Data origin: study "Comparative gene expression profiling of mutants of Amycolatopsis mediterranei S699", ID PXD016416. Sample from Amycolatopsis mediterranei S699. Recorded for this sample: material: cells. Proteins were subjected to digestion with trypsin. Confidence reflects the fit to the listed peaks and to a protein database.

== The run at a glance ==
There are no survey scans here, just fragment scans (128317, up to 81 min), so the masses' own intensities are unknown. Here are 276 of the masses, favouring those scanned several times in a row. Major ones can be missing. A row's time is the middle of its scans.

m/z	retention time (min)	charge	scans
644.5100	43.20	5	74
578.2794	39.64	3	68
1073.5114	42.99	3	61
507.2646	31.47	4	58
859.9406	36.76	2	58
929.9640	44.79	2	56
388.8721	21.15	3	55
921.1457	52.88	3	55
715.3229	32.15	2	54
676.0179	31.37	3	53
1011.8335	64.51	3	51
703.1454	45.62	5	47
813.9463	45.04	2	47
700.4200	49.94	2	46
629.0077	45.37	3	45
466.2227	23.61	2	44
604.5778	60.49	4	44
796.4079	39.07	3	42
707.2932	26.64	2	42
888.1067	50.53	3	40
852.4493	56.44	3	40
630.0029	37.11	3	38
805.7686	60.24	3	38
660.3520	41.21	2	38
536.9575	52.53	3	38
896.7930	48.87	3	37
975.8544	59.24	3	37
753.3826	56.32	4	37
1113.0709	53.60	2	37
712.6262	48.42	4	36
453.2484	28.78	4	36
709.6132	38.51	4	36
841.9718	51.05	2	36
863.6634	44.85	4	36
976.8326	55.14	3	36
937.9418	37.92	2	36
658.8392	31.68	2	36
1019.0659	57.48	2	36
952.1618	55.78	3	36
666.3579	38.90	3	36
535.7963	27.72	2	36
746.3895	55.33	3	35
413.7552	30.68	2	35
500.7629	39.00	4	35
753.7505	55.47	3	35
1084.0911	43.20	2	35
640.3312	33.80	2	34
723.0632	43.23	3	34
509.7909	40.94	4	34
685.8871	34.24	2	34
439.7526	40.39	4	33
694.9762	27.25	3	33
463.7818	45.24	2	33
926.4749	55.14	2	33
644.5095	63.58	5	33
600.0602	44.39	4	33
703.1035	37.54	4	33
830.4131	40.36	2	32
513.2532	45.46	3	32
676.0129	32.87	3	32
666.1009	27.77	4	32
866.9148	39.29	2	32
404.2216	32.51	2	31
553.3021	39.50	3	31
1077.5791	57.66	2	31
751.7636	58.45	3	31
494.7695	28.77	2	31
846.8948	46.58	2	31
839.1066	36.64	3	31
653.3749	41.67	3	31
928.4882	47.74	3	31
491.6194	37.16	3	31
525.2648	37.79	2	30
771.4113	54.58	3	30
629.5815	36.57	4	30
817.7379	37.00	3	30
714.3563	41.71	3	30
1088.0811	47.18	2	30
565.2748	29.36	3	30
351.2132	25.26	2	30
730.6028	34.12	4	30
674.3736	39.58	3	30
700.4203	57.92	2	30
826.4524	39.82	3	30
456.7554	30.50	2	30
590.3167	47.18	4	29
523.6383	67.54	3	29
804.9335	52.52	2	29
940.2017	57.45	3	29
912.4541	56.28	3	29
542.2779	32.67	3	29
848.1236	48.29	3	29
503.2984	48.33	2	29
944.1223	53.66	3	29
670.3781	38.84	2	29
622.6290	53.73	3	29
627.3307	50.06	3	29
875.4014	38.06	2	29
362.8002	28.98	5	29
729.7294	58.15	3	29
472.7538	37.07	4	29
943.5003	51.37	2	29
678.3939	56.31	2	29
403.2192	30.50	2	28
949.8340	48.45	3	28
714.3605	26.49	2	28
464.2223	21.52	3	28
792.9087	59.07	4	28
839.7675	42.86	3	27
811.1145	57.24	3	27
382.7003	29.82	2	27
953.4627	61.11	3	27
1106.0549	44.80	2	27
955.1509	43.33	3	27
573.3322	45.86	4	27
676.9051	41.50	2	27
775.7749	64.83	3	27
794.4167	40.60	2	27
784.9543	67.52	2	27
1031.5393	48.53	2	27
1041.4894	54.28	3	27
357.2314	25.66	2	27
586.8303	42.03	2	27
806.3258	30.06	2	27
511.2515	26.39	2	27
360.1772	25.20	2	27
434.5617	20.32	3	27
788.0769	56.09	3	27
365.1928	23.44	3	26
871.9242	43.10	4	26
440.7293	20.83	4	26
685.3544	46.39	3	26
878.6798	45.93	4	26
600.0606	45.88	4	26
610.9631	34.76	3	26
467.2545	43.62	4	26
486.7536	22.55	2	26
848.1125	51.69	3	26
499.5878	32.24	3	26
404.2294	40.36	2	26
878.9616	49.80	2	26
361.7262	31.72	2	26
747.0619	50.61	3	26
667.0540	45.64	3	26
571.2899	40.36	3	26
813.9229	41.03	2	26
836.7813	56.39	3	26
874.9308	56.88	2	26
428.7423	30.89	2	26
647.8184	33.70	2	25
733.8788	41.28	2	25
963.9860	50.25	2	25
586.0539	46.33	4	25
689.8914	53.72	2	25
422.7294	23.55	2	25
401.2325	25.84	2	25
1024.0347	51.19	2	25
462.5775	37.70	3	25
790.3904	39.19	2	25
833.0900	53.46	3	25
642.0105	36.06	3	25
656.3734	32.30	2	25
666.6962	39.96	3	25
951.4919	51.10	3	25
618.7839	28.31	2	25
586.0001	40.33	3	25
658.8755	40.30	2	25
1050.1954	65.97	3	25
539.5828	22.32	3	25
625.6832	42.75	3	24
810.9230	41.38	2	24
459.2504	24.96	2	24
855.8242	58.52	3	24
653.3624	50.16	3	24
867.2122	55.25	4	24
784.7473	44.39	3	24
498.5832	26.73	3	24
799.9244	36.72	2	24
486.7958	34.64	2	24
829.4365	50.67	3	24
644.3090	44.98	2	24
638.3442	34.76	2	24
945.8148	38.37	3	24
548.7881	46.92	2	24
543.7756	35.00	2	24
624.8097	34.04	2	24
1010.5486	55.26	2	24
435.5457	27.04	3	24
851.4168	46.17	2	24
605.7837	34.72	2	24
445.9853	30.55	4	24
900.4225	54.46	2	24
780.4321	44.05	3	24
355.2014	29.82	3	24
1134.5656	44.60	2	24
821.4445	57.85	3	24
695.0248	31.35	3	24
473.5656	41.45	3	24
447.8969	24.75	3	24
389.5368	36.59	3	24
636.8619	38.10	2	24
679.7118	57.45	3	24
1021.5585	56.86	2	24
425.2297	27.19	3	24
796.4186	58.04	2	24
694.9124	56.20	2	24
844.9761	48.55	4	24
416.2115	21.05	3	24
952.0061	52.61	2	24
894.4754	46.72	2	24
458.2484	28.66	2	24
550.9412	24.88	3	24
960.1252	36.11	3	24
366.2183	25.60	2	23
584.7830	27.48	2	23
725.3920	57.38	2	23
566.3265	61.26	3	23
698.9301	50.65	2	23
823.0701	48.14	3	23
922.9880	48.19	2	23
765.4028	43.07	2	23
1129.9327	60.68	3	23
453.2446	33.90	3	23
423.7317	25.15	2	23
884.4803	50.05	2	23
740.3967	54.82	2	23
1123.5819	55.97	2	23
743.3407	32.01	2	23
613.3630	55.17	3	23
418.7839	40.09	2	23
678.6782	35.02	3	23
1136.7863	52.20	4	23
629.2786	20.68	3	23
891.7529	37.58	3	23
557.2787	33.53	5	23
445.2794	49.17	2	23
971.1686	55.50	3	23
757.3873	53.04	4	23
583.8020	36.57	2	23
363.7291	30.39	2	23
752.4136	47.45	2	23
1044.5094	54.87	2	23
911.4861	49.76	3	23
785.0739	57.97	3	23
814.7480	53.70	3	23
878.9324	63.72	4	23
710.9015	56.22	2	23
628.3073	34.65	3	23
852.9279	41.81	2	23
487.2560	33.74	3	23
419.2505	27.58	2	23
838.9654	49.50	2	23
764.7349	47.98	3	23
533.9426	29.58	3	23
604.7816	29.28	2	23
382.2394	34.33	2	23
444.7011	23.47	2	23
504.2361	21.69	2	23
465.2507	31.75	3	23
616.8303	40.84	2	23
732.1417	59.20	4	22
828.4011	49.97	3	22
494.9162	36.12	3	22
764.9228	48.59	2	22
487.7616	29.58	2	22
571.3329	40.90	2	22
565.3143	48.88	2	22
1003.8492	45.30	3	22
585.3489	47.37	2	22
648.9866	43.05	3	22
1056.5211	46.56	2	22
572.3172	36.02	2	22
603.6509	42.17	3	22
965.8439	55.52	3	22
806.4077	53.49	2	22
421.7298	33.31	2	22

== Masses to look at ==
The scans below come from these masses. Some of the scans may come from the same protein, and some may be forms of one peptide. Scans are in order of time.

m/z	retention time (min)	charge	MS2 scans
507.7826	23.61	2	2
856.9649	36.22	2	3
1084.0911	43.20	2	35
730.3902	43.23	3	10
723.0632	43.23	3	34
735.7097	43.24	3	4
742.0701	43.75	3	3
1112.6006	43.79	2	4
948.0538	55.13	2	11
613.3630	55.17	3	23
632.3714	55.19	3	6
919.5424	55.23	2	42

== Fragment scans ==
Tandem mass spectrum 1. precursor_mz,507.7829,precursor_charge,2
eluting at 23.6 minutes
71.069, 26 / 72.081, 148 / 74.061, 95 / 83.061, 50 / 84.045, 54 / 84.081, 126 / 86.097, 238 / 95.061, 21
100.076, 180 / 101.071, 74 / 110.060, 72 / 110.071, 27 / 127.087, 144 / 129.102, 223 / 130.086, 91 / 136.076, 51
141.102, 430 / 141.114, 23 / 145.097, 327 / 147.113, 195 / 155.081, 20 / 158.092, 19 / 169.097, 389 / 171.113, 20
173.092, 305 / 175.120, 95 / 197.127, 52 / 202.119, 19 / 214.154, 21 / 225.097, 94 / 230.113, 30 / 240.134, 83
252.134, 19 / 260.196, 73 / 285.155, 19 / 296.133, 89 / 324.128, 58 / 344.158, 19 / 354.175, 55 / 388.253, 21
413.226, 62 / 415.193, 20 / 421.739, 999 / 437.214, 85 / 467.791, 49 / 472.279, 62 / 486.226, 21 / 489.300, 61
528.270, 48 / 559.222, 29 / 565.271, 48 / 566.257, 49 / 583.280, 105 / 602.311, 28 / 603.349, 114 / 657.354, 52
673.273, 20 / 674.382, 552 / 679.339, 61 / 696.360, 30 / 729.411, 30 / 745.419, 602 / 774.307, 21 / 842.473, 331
Proposed sequence: ATPAANTQIK
Reliability: 99%
Protein: Secreted protein (RAM_03835, A0A9R0NRF1)
Peak labels: 74.061 [imm. T], 84.045 [imm. Q-17], 84.081 [imm. K-17], 86.097 [imm. L/I], 101.071 [imm. Q], 129.102 [y(1)-18], 130.086 [y(1)-17], 141.102 [int PA-28], 145.097 [a(2)], 147.113 [y(1)], 155.081 [b(2)-18], 169.097 [int PA], 173.092 [b(2)], 202.119 [int TQ-28], 230.113 [int TQ], 240.134 [int PAA], 252.134 [b(3)-18], 260.196 [y(2)], 344.158 [int NTQ], 354.175 [int PAAN], 388.253 [y(3)], 413.226 [y(8)-17^2], 415.193 [int ANTQ], 421.739 [y(8)^2], 472.279 [y(4)-17], 489.300 [y(4)], 583.280 [int PAANTQ], 603.349 [y(5)], 657.354 [y(6)-17], 674.382 [y(6)], 745.419 [y(7)], 842.473 [y(8)]

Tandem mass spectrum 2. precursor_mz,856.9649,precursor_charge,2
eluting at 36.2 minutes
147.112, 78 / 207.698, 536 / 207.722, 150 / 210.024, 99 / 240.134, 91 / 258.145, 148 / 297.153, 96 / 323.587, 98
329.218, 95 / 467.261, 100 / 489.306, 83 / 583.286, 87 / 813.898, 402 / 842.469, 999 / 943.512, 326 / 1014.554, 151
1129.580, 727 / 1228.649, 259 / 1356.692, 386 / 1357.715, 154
Against scan 1, this peptide measures about 698.36 Da heavier. Shared peaks include that scan's y(1), y(4) and y(8).
Proposed sequence: LGSVGAVDATPAANTQIK
Reliability: 99%
Protein: Secreted protein (RAM_03835, A0A9R0NRF1)
Peak labels: 147.112 [y(1)], 240.134 [b(3)-18], 258.145 [b(3)], 467.261 [b(6)-18], 489.306 [y(4)], 842.469 [y(8)], 943.512 [y(9)], 1014.554 [y(10)], 1129.580 [y(11)], 1228.649 [y(12)]

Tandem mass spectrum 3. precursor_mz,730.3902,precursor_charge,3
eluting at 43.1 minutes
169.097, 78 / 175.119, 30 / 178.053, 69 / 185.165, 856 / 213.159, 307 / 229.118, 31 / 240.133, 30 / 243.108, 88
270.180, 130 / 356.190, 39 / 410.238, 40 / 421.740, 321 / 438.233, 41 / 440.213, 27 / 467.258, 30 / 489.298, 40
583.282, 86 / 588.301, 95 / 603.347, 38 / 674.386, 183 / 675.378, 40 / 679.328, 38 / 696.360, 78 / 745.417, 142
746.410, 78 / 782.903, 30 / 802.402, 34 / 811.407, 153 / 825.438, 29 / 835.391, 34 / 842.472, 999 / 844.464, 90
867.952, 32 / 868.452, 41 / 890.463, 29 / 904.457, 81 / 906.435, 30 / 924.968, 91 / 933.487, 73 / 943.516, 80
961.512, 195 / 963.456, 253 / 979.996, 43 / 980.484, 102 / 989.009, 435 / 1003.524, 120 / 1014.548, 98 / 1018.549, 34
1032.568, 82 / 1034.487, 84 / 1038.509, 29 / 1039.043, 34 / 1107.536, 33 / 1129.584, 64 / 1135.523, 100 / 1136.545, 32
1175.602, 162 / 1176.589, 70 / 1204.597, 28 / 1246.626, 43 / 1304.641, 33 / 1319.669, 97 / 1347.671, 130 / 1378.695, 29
Proposed sequence: not identified

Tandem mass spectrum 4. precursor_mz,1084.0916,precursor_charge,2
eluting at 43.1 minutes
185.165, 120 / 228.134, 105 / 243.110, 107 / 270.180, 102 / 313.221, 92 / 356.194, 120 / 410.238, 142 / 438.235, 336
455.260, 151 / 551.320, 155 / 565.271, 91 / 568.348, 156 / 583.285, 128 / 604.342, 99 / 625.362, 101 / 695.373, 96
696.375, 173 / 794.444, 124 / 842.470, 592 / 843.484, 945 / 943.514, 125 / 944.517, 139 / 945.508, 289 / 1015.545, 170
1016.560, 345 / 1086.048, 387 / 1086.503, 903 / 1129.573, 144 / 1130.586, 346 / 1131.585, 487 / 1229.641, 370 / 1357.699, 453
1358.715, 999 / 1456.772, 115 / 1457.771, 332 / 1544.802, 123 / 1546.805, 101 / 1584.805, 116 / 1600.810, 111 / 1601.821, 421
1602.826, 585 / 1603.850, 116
Compared with scan 2, the neutral mass is about 454.25 Da heavier. Shared peaks include that scan's y(8), y(9) and y(11).
Proposed sequence: LVGANLGSVGAVDATPAANTQIK
Reliability: 90%
Protein: Secreted protein (RAM_03835, A0A9R0NRF1)
Peak labels: 185.165 [a(2)], 228.134 [int VGA], 243.110 [int GAN], 270.180 [b(3)], 356.194 [int GANL], 438.235 [b(5)-17], 455.260 [b(5)], 551.320 [b(6)-17], 568.348 [b(6)], 583.285 [int PAANTQ], 625.362 [b(7)], 695.373 [b(8)-17], 794.444 [b(9)-17], 842.470 [y(8)], 943.514 [y(9)], 944.517 [y(9) iso1], 1129.573 [y(11)], 1546.805 [b(18)-18]

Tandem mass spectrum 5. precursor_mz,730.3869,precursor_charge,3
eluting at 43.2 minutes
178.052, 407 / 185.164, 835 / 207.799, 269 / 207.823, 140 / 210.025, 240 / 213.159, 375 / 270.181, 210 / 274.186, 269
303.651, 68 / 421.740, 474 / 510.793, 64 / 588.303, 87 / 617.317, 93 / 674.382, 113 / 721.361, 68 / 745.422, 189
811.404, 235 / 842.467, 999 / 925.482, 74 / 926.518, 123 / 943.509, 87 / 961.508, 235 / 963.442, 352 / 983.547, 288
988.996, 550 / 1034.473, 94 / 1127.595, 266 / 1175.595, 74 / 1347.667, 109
Proposed sequence: LVGANLGSVGAVDATPAANTQIK + a sodium ion in place of a proton (+21.982 Da) (site open)
Reliability: 40%
Protein: Secreted protein (RAM_03835, A0A9R0NRF1), if the peptide is right
Peak labels: 185.164 [a(2)], 213.159 [b(2)], 270.181 [b(3)], 421.740 [y(8)^2], 617.317 [y(12)-17^2], 674.382 [y(6)], 745.422 [y(7)], 811.404 [y(17)^2], 842.467 [y(8)], 943.509 [y(9)], 988.996 [y(21)^2], 1175.595 [b(13)], 1347.667 [b(15)]

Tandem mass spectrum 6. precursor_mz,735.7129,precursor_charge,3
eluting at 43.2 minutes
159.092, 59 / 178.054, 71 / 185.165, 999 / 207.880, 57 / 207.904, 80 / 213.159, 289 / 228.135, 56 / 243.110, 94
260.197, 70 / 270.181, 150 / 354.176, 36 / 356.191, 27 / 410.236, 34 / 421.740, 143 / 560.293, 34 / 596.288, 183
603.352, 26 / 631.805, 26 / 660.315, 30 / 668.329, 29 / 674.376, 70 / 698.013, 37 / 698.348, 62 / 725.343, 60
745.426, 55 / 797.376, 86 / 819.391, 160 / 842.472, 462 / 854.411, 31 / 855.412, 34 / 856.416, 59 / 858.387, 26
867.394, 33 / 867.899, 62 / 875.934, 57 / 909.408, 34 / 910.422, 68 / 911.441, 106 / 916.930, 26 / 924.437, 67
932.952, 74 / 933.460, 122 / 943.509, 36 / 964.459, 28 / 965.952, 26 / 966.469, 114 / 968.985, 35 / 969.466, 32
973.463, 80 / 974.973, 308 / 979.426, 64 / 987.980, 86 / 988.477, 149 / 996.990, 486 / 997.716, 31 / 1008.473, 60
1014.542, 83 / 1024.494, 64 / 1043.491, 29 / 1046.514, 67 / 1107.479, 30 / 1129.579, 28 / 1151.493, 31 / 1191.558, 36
Against scan 4, this peptide measures about 37.95 Da heavier. Recurring here: that scan's b(3), y(8) and y(9).
Proposed sequence: LVGANLGSVGAVDATPAANTQIK with a calcium ion in place of two protons (+37.947 Da) (unlocalised)
Reliability: 90%
Protein: Secreted protein (RAM_03835, A0A9R0NRF1)
Peak labels: 185.165 [a(2)], 213.159 [b(2)], 228.135 [int NL], 243.110 [int GAN], 260.197 [y(2)], 270.181 [b(3)], 354.176 [int PAAN], 356.191 [int GANL], 421.740 [y(8)^2], 603.352 [y(5)], 660.315 [y(13)-18^2], 674.376 [y(6)], 698.013 [y(22)^3], 698.348 [y(22)^3 iso1], 745.426 [y(7)], 819.391 [y(17)^2], 842.472 [y(8)], 875.934 [y(18)^2], 924.437 [y(19)-17^2], 932.952 [y(19)^2], 933.460 [y(19)^2 iso1], 943.509 [y(9)], 987.980 [y(21)-18^2], 988.477 [y(21)-17^2], 996.990 [y(21)^2], 1014.542 [y(10)], 1046.514 [y(22)^2], 1191.558 [b(13)]

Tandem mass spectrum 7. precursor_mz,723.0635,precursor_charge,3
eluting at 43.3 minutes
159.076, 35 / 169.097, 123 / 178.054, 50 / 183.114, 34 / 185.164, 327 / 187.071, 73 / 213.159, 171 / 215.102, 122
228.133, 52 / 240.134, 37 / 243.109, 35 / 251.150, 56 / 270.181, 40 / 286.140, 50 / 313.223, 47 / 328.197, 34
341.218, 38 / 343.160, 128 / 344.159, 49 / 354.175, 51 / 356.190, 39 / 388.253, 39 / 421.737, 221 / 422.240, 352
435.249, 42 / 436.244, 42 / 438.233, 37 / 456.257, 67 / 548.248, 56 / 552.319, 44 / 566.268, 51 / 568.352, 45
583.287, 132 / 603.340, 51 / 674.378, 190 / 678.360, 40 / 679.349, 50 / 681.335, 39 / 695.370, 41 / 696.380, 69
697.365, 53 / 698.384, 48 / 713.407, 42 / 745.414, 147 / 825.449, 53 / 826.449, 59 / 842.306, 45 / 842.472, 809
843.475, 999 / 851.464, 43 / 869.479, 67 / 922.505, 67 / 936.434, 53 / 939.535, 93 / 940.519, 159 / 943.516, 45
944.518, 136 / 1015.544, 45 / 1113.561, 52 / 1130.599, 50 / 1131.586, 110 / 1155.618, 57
The same neutral mass as scan 4, at another charge and at about the same time. The peaks in common include that scan's b(3), b(6), y(8) and y(9).
Proposed sequence: LVGANLGSVGAVDATPAANTQIK
Reliability: 99%
Protein: Secreted protein (RAM_03835, A0A9R0NRF1)
Peak labels: 185.164 [a(2)], 213.159 [b(2)], 228.133 [int VGA], 240.134 [int PAA], 243.109 [int GAN], 270.181 [b(3)], 286.140 [int AVD], 313.223 [a(4)], 341.218 [b(4)], 343.160 [int GAVD], 354.175 [int PAAN], 356.190 [int GANL], 388.253 [y(3)], 421.737 [y(8)^2], 438.233 [b(5)-17], 568.352 [b(6)], 603.340 [y(5)], 674.378 [y(6)], 695.370 [b(8)-17], 745.414 [y(7)], 825.449 [y(8)-17], 842.472 [y(8)], 851.464 [b(10)-17], 922.505 [b(11)-17], 939.535 [b(11)], 943.516 [y(9)]

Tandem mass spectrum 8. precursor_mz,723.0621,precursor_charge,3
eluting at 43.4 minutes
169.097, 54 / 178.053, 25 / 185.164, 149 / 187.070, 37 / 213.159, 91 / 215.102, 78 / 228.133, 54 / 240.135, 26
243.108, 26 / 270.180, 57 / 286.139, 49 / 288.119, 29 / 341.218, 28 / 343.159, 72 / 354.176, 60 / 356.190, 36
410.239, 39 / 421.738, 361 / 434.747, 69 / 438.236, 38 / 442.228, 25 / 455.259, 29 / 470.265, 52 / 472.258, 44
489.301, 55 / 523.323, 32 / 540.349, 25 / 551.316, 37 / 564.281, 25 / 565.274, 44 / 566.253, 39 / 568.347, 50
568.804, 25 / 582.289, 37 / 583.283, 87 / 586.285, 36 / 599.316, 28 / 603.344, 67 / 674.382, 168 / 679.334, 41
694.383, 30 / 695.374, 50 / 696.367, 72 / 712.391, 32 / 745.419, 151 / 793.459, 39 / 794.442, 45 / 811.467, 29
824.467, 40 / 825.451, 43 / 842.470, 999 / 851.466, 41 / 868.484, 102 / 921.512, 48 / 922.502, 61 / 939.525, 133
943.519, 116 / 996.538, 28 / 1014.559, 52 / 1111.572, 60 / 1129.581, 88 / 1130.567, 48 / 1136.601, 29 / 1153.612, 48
The same neutral mass as scan 4, at another charge and at about the same time. Shared peaks include scan 4's b(3), b(5), b(6), y(8), y(9) and y(11).
Proposed sequence: LVGANLGSVGAVDATPAANTQIK
Reliability: 99%
Protein: Secreted protein (RAM_03835, A0A9R0NRF1)
Peak labels: 169.097 [int PA], 185.164 [a(2)], 187.070 [int DA], 213.159 [b(2)], 215.102 [int VD], 228.133 [int NL], 240.135 [int PAA], 243.108 [int GAN], 270.180 [b(3)], 286.139 [int AVD], 288.119 [int DAT], 341.218 [b(4)], 343.159 [int GAVD], 354.176 [int PAAN], 356.190 [int GANL], 421.738 [y(8)^2], 438.236 [b(5)-17], 455.259 [b(5)], 472.258 [y(9)^2], 489.301 [y(4)], 540.349 [a(6)], 551.316 [b(6)-17], 568.347 [b(6)], 583.283 [int PAANTQ], 603.344 [y(5)], 674.382 [y(6)], 694.383 [b(8)-18], 695.374 [b(8)-17], 712.391 [b(8)], 745.419 [y(7)], 793.459 [b(9)-18], 794.442 [b(9)-17], 811.467 [b(9)], 824.467 [y(8)-18], 825.451 [y(8)-17], 842.470 [y(8)], 851.466 [b(10)-17], 868.484 [b(10)], 921.512 [b(11)-18], 922.502 [b(11)-17], 939.525 [b(11)], 943.519 [y(9)], 996.538 [y(10)-18], 1014.559 [y(10)], 1111.572 [y(11)-18], 1129.581 [y(11)], 1136.601 [b(13)-17], 1153.612 [b(13)]

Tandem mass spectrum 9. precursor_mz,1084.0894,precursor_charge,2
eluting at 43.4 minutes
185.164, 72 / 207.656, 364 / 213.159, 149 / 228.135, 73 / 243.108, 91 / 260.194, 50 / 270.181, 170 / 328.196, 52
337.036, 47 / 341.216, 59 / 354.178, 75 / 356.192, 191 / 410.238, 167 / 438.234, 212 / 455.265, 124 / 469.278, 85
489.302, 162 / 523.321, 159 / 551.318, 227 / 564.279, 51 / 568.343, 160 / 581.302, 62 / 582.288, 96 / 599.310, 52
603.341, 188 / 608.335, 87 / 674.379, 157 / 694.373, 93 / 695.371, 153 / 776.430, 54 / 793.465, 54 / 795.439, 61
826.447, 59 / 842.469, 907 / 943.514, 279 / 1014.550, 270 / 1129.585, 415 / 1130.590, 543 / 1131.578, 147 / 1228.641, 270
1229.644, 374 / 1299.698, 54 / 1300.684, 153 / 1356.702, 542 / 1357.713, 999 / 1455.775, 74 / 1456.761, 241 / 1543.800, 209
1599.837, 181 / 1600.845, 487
Same neutral mass as scan 8, in a different charge state and at about the same time. Shared peaks include scan 8's b(6), y(4), y(5), y(6), y(8), y(9), y(10) and y(11).
Proposed sequence: LVGANLGSVGAVDATPAANTQIK
Reliability: 99%
Protein: Secreted protein (RAM_03835, A0A9R0NRF1)
Peak labels: 185.164 [a(2)], 213.159 [b(2)], 228.135 [int NL], 243.108 [int GAN], 260.194 [y(2)], 270.181 [b(3)], 341.216 [b(4)], 354.178 [int PAAN], 356.192 [int GANL], 438.234 [b(5)-17], 455.265 [b(5)], 489.302 [y(4)], 551.318 [b(6)-17], 568.343 [b(6)], 603.341 [y(5)], 608.335 [b(7)-17], 674.379 [y(6)], 695.371 [b(8)-17], 793.465 [b(9)-18], 842.469 [y(8)], 943.514 [y(9)], 1014.550 [y(10)], 1129.585 [y(11)], 1130.590 [y(11) iso1], 1228.641 [y(12)], 1229.644 [y(12) iso1], 1299.698 [y(13)], 1356.702 [y(14)], 1455.775 [y(15)], 1599.837 [y(17)]

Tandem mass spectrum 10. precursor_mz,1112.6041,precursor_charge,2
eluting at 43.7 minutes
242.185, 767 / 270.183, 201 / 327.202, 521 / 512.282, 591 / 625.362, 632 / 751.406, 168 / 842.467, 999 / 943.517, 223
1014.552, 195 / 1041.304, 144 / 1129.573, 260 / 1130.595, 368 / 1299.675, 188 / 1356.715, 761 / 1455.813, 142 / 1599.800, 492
Proposed sequence: (+57.02)-LVGANLGSVGAVDATPAANTQIK
Reliability: 40%
Protein: Secreted protein (RAM_03835, A0A9R0NRF1), if the peptide is right
Peak labels: 242.185 [a(2)], 270.183 [b(2)], 327.202 [b(3)], 512.282 [b(5)], 625.362 [b(6)], 751.406 [b(8)-18], 842.467 [y(8)], 943.517 [y(9)], 1014.552 [y(10)], 1129.573 [y(11)], 1299.675 [y(13)], 1356.715 [y(14)]

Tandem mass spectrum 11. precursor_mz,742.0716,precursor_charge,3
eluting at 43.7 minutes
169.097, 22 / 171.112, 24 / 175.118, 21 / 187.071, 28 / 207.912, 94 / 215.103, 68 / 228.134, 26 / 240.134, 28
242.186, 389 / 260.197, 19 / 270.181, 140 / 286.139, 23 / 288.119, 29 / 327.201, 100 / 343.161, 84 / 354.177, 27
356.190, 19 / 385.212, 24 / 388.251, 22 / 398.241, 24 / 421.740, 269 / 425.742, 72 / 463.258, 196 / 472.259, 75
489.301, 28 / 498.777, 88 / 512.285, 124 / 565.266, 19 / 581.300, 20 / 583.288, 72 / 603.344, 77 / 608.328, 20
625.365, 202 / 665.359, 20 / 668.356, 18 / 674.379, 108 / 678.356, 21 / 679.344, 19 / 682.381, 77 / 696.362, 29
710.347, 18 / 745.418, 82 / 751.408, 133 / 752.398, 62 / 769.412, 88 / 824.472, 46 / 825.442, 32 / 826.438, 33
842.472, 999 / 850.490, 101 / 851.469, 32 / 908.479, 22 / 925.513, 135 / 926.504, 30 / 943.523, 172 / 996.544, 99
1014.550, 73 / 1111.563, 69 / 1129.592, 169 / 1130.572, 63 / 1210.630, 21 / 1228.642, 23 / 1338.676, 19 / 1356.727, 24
Compared with scan 7, this peptide measures about 57.02 Da heavier. Recurring here: that scan's y(3), y(5), y(6), y(7), y(8), y(8)^2 and y(9). Shifted by that mass: scan 7's b(2) to 270.181, b(3) to 327.201, b(4) to 398.241, b(6) to 625.365, b(11) to 996.544.
Proposed sequence: (+57.02)-LVGANLGSVGAVDATPAANTQIK
Reliability: 85%
Protein: Secreted protein (RAM_03835, A0A9R0NRF1)
Peak labels: 169.097 [int PA], 171.112 [b(1)], 187.071 [int DA], 215.103 [int VD], 228.134 [int NL], 240.134 [int PAA], 242.186 [a(2)], 260.197 [y(2)], 270.181 [b(2)], 286.139 [int AVD], 288.119 [int DAT], 327.201 [b(3)], 343.161 [int GAVD], 354.177 [int PAAN], 356.190 [int GANL], 388.251 [y(3)], 398.241 [b(4)], 421.740 [y(8)^2], 463.258 [y(9)-18^2], 472.259 [y(9)^2], 489.301 [y(4)], 498.777 [y(10)-18^2], 512.285 [b(5)], 603.344 [y(5)], 608.328 [b(6)-17], 625.365 [b(6)], 665.359 [b(7)-17], 674.379 [y(6)], 682.381 [b(7)], 745.418 [y(7)], 751.408 [b(8)-18], 752.398 [b(8)-17], 769.412 [b(8)], 824.472 [y(8)-18], 825.442 [y(8)-17], 826.438 [y(8)-17 iso1], 842.472 [y(8)], 850.490 [b(9)-18], 851.469 [b(9)-17], 908.479 [b(10)-17], 925.513 [b(10)], 926.504 [y(9)-17], 943.523 [y(9)], 996.544 [b(11)], 1014.550 [y(10)], 1111.563 [y(11)-18], 1129.592 [y(11)], 1210.630 [b(13)], 1228.642 [y(12)], 1338.676 [y(14)-18], 1356.727 [y(14)]

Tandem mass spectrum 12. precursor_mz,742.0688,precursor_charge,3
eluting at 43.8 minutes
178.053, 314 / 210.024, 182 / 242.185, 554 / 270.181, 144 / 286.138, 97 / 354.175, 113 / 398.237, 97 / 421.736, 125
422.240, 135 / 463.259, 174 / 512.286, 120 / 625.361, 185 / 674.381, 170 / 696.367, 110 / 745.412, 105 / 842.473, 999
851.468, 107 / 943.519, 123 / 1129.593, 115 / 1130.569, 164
Proposed sequence: (+57.02)-LVGANLGSVGAVDATPAANTQIK
Reliability: 40%
Protein: Secreted protein (RAM_03835, A0A9R0NRF1), if the peptide is right
Peak labels: 242.185 [a(2)], 270.181 [b(2)], 286.138 [int AVD], 354.175 [int PAAN], 398.237 [b(4)], 421.736 [y(8)^2], 422.240 [y(8)^2 iso1], 463.259 [y(9)-18^2], 512.286 [b(5)], 625.361 [b(6)], 674.381 [y(6)], 745.412 [y(7)], 842.473 [y(8)], 851.468 [b(9)-17], 943.519 [y(9)], 1129.593 [y(11)]

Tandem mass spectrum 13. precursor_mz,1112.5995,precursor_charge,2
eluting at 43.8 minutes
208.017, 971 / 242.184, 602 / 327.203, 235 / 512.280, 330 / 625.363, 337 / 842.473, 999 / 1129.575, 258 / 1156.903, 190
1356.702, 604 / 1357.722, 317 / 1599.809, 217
Proposed sequence: (+57.02)-LVGANLGSVGAVDATPAANTQIK
Reliability: 40%
Protein: Secreted protein (RAM_03835, A0A9R0NRF1), if the peptide is right
Peak labels: 242.184 [a(2)], 327.203 [b(3)], 512.280 [b(5)], 625.363 [b(6)], 842.473 [y(8)], 1129.575 [y(11)], 1356.702 [y(14)], 1599.809 [y(17)]

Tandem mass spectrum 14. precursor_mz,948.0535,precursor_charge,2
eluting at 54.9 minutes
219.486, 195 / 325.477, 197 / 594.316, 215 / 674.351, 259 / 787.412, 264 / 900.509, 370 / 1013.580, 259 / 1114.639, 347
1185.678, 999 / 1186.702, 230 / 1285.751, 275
Proposed sequence: VGLGGLNVATIILNE(+57.02)QVK
Reliability: 35%
Protein: Secreted protein (RAM_03835, A0A9R0NRF1), if the peptide is right
Peak labels: 594.316 [b(7)-17], 900.509 [y(7)], 1114.639 [y(9)], 1185.678 [y(10)]

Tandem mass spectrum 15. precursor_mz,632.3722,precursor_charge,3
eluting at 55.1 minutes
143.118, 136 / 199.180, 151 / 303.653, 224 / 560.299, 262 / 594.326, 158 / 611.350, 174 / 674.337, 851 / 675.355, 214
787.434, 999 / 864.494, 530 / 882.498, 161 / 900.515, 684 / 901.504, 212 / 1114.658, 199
Proposed sequence: VGLGGLNVATIILNE(+57.02)QVK
Reliability: 35%
Protein: Secreted protein (RAM_03835, A0A9R0NRF1), if the peptide is right
Peak labels: 560.299 [y(4)], 594.326 [b(7)-17], 611.350 [b(7)], 674.337 [y(5)], 787.434 [y(6)], 864.494 [b(10)-18], 882.498 [b(10)], 900.515 [y(7)], 1114.658 [y(9)]

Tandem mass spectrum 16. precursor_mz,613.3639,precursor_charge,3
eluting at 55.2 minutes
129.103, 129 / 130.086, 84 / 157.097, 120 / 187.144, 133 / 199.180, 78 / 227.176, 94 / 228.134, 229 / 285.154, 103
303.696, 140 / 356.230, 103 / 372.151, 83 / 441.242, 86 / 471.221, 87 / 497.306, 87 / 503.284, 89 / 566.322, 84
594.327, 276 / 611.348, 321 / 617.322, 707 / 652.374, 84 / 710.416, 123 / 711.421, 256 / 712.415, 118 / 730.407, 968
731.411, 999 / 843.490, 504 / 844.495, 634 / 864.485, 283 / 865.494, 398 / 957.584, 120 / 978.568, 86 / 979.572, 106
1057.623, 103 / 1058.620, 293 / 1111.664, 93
Proposed sequence: VGLGGLNVATIILNEQVK
Reliability: 99%
Protein: Secreted protein (RAM_03835, A0A9R0NRF1)
Peak labels: 129.103 [a(2)], 130.086 [y(1)-17], 157.097 [b(2)], 199.180 [int II-28], 227.176 [int II], 228.134 [int LN], 285.154 [int GLN], 356.230 [y(3)-18], 372.151 [int NEQ], 471.221 [int NEQV], 497.306 [b(6)], 503.284 [y(4)], 594.327 [b(7)-17], 611.348 [b(7)], 617.322 [y(5)], 710.416 [b(8)], 730.407 [y(6)], 843.490 [y(7)], 864.485 [b(10)-18], 1057.623 [y(9)]

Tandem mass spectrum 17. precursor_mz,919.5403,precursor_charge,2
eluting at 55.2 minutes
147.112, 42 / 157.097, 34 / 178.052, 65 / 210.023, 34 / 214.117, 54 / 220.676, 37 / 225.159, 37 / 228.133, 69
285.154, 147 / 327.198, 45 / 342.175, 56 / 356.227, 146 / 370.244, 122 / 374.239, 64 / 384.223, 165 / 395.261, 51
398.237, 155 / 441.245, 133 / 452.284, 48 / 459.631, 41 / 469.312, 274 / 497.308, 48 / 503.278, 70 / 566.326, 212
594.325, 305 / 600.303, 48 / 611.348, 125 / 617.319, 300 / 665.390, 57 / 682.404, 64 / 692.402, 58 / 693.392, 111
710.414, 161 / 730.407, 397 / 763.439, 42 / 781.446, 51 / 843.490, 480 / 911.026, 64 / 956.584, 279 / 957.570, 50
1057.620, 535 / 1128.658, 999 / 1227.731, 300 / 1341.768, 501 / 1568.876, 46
Same neutral mass as scan 16, in a different charge state and at about the same time. Recurring here: that scan's b(6), b(7), b(8), y(4), y(5), y(6), y(7) and y(9).
Proposed sequence: VGLGGLNVATIILNEQVK
Reliability: 99%
Protein: Secreted protein (RAM_03835, A0A9R0NRF1)
Peak labels: 147.112 [y(1)], 157.097 [b(2)], 214.117 [int NV], 228.133 [int LN], 285.154 [int GLN], 327.198 [b(4)], 342.175 [int GGLN], 356.227 [y(3)-18], 374.239 [y(3)], 384.223 [b(5)], 398.237 [int LNVA], 469.312 [a(6)], 497.308 [b(6)], 503.278 [y(4)], 594.325 [b(7)-17], 600.303 [y(5)-17], 611.348 [b(7)], 617.319 [y(5)], 692.402 [b(8)-18], 693.392 [b(8)-17], 710.414 [b(8)], 730.407 [y(6)], 763.439 [b(9)-18], 781.446 [b(9)], 843.490 [y(7)], 911.026 [precursor-17^2], 956.584 [y(8)], 1057.620 [y(9)], 1128.658 [y(10)], 1227.731 [y(11)], 1341.768 [y(12)], 1568.876 [y(15)]

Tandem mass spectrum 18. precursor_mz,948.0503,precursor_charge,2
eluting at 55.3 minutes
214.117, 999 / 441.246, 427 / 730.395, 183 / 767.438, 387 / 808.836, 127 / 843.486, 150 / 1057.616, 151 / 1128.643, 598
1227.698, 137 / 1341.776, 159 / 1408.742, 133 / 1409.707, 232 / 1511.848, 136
Proposed sequence: (+57.02)-VGLGGLNVATIILNEQVK
Reliability: 40%
Protein: Secreted protein (RAM_03835, A0A9R0NRF1), if the peptide is right
Peak labels: 214.117 [b(2)], 441.246 [b(5)], 730.395 [y(6)], 767.438 [b(8)], 843.486 [y(7)], 1057.616 [y(9)], 1128.643 [y(10)], 1227.698 [y(11)], 1341.776 [y(12)], 1511.848 [y(14)]

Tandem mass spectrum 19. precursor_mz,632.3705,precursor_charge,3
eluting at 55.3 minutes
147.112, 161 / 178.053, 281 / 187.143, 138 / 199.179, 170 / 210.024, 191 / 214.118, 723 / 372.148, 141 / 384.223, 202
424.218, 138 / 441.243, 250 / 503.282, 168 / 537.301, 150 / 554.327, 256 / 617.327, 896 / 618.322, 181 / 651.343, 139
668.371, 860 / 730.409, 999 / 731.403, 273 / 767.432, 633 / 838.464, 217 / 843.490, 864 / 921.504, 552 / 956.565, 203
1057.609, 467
Relative to scan 16, the neutral mass is about 57.02 Da heavier. The peaks in common include that scan's y(4), y(5), y(6), y(7) and y(9). Shifted by that mass: that scan's b(2) to 214.118, b(6) to 554.327, b(7) to 668.371, b(8) to 767.432.
Proposed sequence: (+57.02)-VGLGGLNVATIILNEQVK
Reliability: 70%
Protein: Secreted protein (RAM_03835, A0A9R0NRF1), if the peptide is right
Peak labels: 147.112 [y(1)], 214.118 [b(2)], 372.148 [int NEQ], 384.223 [b(4)], 441.243 [b(5)], 503.282 [y(4)], 554.327 [b(6)], 617.327 [y(5)], 651.343 [b(7)-17], 668.371 [b(7)], 730.409 [y(6)], 767.432 [b(8)], 838.464 [b(9)], 843.490 [y(7)], 921.504 [b(10)-18], 956.565 [y(8)], 1057.609 [y(9)]

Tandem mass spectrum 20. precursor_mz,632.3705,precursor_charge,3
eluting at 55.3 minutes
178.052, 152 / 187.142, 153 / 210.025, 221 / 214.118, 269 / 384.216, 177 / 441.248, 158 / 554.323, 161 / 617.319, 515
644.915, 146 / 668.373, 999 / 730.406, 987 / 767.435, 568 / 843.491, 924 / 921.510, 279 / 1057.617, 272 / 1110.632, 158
Compared with scan 16, the neutral mass is about 57.02 Da heavier. Recurring here: scan 16's y(5), y(6), y(7) and y(9). Shifted by that mass: that scan's b(2) to 214.118, b(6) to 554.323, b(7) to 668.373, b(8) to 767.435.
Proposed sequence: (+57.02)-VGLGGLNVATIILNEQVK
Reliability: 70%
Protein: Secreted protein (RAM_03835, A0A9R0NRF1), if the peptide is right
Peak labels: 214.118 [b(2)], 441.248 [b(5)], 554.323 [b(6)], 617.319 [y(5)], 668.373 [b(7)], 730.406 [y(6)], 767.435 [b(8)], 843.491 [y(7)], 921.510 [b(10)-18], 1057.617 [y(9)], 1110.632 [y(10)-18]

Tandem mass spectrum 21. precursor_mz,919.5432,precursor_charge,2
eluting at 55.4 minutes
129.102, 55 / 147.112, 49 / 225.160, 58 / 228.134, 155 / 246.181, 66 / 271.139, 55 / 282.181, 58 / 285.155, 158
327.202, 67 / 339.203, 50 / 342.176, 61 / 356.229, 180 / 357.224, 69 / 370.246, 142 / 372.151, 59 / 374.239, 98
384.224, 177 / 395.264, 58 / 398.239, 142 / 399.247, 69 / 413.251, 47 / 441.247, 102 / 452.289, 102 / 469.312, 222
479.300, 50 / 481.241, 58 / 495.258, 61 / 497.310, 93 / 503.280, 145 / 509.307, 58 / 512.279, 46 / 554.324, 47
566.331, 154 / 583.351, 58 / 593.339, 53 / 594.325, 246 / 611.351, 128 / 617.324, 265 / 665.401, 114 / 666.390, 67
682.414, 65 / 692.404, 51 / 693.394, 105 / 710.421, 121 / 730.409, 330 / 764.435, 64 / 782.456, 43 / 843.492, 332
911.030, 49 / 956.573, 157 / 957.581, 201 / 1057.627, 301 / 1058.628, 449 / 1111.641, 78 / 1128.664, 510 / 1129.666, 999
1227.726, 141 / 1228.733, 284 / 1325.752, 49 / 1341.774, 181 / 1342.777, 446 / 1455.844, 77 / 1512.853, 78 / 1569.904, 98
The same neutral mass as scan 16, at another charge and at about the same time. Recurring here: that scan's b(6), b(7), b(8), y(4), y(5), y(6), y(7) and y(9).
Proposed sequence: VGLGGLNVATIILNEQVK
Reliability: 99%
Protein: Secreted protein (RAM_03835, A0A9R0NRF1)
Peak labels: 129.102 [a(2)], 147.112 [y(1)], 228.134 [int LN], 246.181 [y(2)], 285.155 [int GLN], 327.202 [b(4)], 342.176 [int GGLN], 356.229 [y(3)-18], 372.151 [int NEQ], 374.239 [y(3)], 384.224 [b(5)], 398.239 [int LNVA], 469.312 [a(6)], 479.300 [b(6)-18], 497.310 [b(6)], 503.280 [y(4)], 593.339 [b(7)-18], 594.325 [b(7)-17], 611.351 [b(7)], 617.324 [y(5)], 692.404 [b(8)-18], 693.394 [b(8)-17], 710.421 [b(8)], 730.409 [y(6)], 764.435 [b(9)-17], 843.492 [y(7)], 911.030 [precursor-17^2], 956.573 [y(8)], 1057.627 [y(9)], 1111.641 [y(10)-17], 1128.664 [y(10)], 1227.726 [y(11)], 1341.774 [y(12)]

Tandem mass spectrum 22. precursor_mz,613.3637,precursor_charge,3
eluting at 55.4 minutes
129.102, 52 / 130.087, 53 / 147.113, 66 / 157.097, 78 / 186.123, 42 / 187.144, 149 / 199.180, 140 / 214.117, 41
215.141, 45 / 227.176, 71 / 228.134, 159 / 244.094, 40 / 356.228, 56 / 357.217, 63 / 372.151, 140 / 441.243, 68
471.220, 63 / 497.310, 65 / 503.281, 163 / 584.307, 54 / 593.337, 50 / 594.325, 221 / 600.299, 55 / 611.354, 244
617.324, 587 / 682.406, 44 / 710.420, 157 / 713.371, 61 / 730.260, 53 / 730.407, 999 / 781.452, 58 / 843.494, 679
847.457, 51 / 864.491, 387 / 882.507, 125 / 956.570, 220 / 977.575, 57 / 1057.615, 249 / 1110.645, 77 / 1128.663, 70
The same precursor as scan 16 and at about the same time. The peaks in common include that scan's b(6), b(7), b(8), y(4), y(5), y(6), y(7) and y(9).
Proposed sequence: VGLGGLNVATIILNEQVK
Reliability: 99%
Protein: Secreted protein (RAM_03835, A0A9R0NRF1)
Peak labels: 129.102 [a(2)], 130.087 [y(1)-17], 147.113 [y(1)], 157.097 [b(2)], 186.123 [int NV-28], 187.144 [int TI-28], 199.180 [int II-28], 214.117 [int NV], 215.141 [int TI], 227.176 [int II], 228.134 [int LN], 244.094 [int NE], 356.228 [y(3)-18], 357.217 [y(3)-17], 372.151 [int NEQ], 471.220 [int NEQV], 497.310 [b(6)], 503.281 [y(4)], 593.337 [b(7)-18], 594.325 [b(7)-17], 600.299 [y(5)-17], 611.354 [b(7)], 617.324 [y(5)], 710.420 [b(8)], 713.371 [y(6)-17], 730.407 [y(6)], 781.452 [b(9)], 843.494 [y(7)], 864.491 [b(10)-18], 882.507 [b(10)], 956.570 [y(8)], 977.575 [b(11)-18], 1057.615 [y(9)], 1110.645 [y(10)-18], 1128.663 [y(10)]

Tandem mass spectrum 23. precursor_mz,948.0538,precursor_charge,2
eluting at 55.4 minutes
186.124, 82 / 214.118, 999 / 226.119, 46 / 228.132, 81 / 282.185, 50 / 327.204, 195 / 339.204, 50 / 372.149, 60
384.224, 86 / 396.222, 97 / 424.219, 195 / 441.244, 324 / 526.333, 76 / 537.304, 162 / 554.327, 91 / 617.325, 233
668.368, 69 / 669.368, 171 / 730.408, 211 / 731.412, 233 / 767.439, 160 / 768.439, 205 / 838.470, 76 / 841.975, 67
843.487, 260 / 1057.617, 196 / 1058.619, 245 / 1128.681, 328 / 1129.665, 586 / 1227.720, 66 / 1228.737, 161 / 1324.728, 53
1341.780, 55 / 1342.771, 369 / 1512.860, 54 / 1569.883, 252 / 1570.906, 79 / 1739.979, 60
Relative to scan 21, this peptide measures about 57.02 Da heavier. Recurring here: that scan's y(5), y(6), y(7), y(9), y(10), y(11) and y(12). Moved by the same mass: scan 21's b(4) to 384.224, b(5) to 441.244, b(6) to 554.327, b(7) to 668.368, b(8) to 767.439.
Proposed sequence: (+57.02)-VGLGGLNVATIILNEQVK
Reliability: 70%
Protein: Secreted protein (RAM_03835, A0A9R0NRF1), if the peptide is right
Peak labels: 186.124 [a(2)], 214.118 [b(2)], 228.132 [int LN], 327.204 [b(3)], 372.149 [int NEQ], 384.224 [b(4)], 441.244 [b(5)], 526.333 [a(6)], 554.327 [b(6)], 617.325 [y(5)], 668.368 [b(7)], 730.408 [y(6)], 767.439 [b(8)], 838.470 [b(9)], 843.487 [y(7)], 1057.617 [y(9)], 1058.619 [y(9) iso1], 1128.681 [y(10)], 1227.720 [y(11)], 1324.728 [y(12)-17], 1341.780 [y(12)]

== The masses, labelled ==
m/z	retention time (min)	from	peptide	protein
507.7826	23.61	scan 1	ATPAANTQIK	Secreted protein (A0A9R0NRF1)
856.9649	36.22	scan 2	LGSVGAVDATPAANTQIK	Secreted protein (A0A9R0NRF1)
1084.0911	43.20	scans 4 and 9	LVGANLGSVGAVDATPAANTQIK	Secreted protein (A0A9R0NRF1)
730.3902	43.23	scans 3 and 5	LVGANLGSVGAVDATPAANTQIK with a sodium ion in place of a proton (+21.982 Da); the site is not settled (only a guess)	Secreted protein (A0A9R0NRF1), if the peptide is right
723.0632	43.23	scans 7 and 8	LVGANLGSVGAVDATPAANTQIK	Secreted protein (A0A9R0NRF1)
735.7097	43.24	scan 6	LVGANLGSVGAVDATPAANTQIK plus a calcium ion in place of two protons (+37.947 Da), site not determined	Secreted protein (A0A9R0NRF1)
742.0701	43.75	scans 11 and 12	(+57.02)-LVGANLGSVGAVDATPAANTQIK	Secreted protein (A0A9R0NRF1)
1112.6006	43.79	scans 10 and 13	(+57.02)-LVGANLGSVGAVDATPAANTQIK (only a guess)	Secreted protein (A0A9R0NRF1), if the peptide is right
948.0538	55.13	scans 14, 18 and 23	(+57.02)-VGLGGLNVATIILNEQVK (uncertain)	Secreted protein (A0A9R0NRF1), if the peptide is right
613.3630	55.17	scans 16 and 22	VGLGGLNVATIILNEQVK	Secreted protein (A0A9R0NRF1)
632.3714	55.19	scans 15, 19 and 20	(+57.02)-VGLGGLNVATIILNEQVK (uncertain)	Secreted protein (A0A9R0NRF1), if the peptide is right
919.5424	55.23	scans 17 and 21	VGLGGLNVATIILNEQVK	Secreted protein (A0A9R0NRF1)

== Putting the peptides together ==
- Scans 1, 2, 4, 6, 7, 8, 9, 11, 16, 17, 21 and 22: 4 peptides of Secreted protein (RAM_03835, A0A9R0NRF1). These scans cover residues 139-179 of its 255 residues. Scans 5, 10, 12, 13, 14, 15, 18, 19, 20 and 23 may belong here too.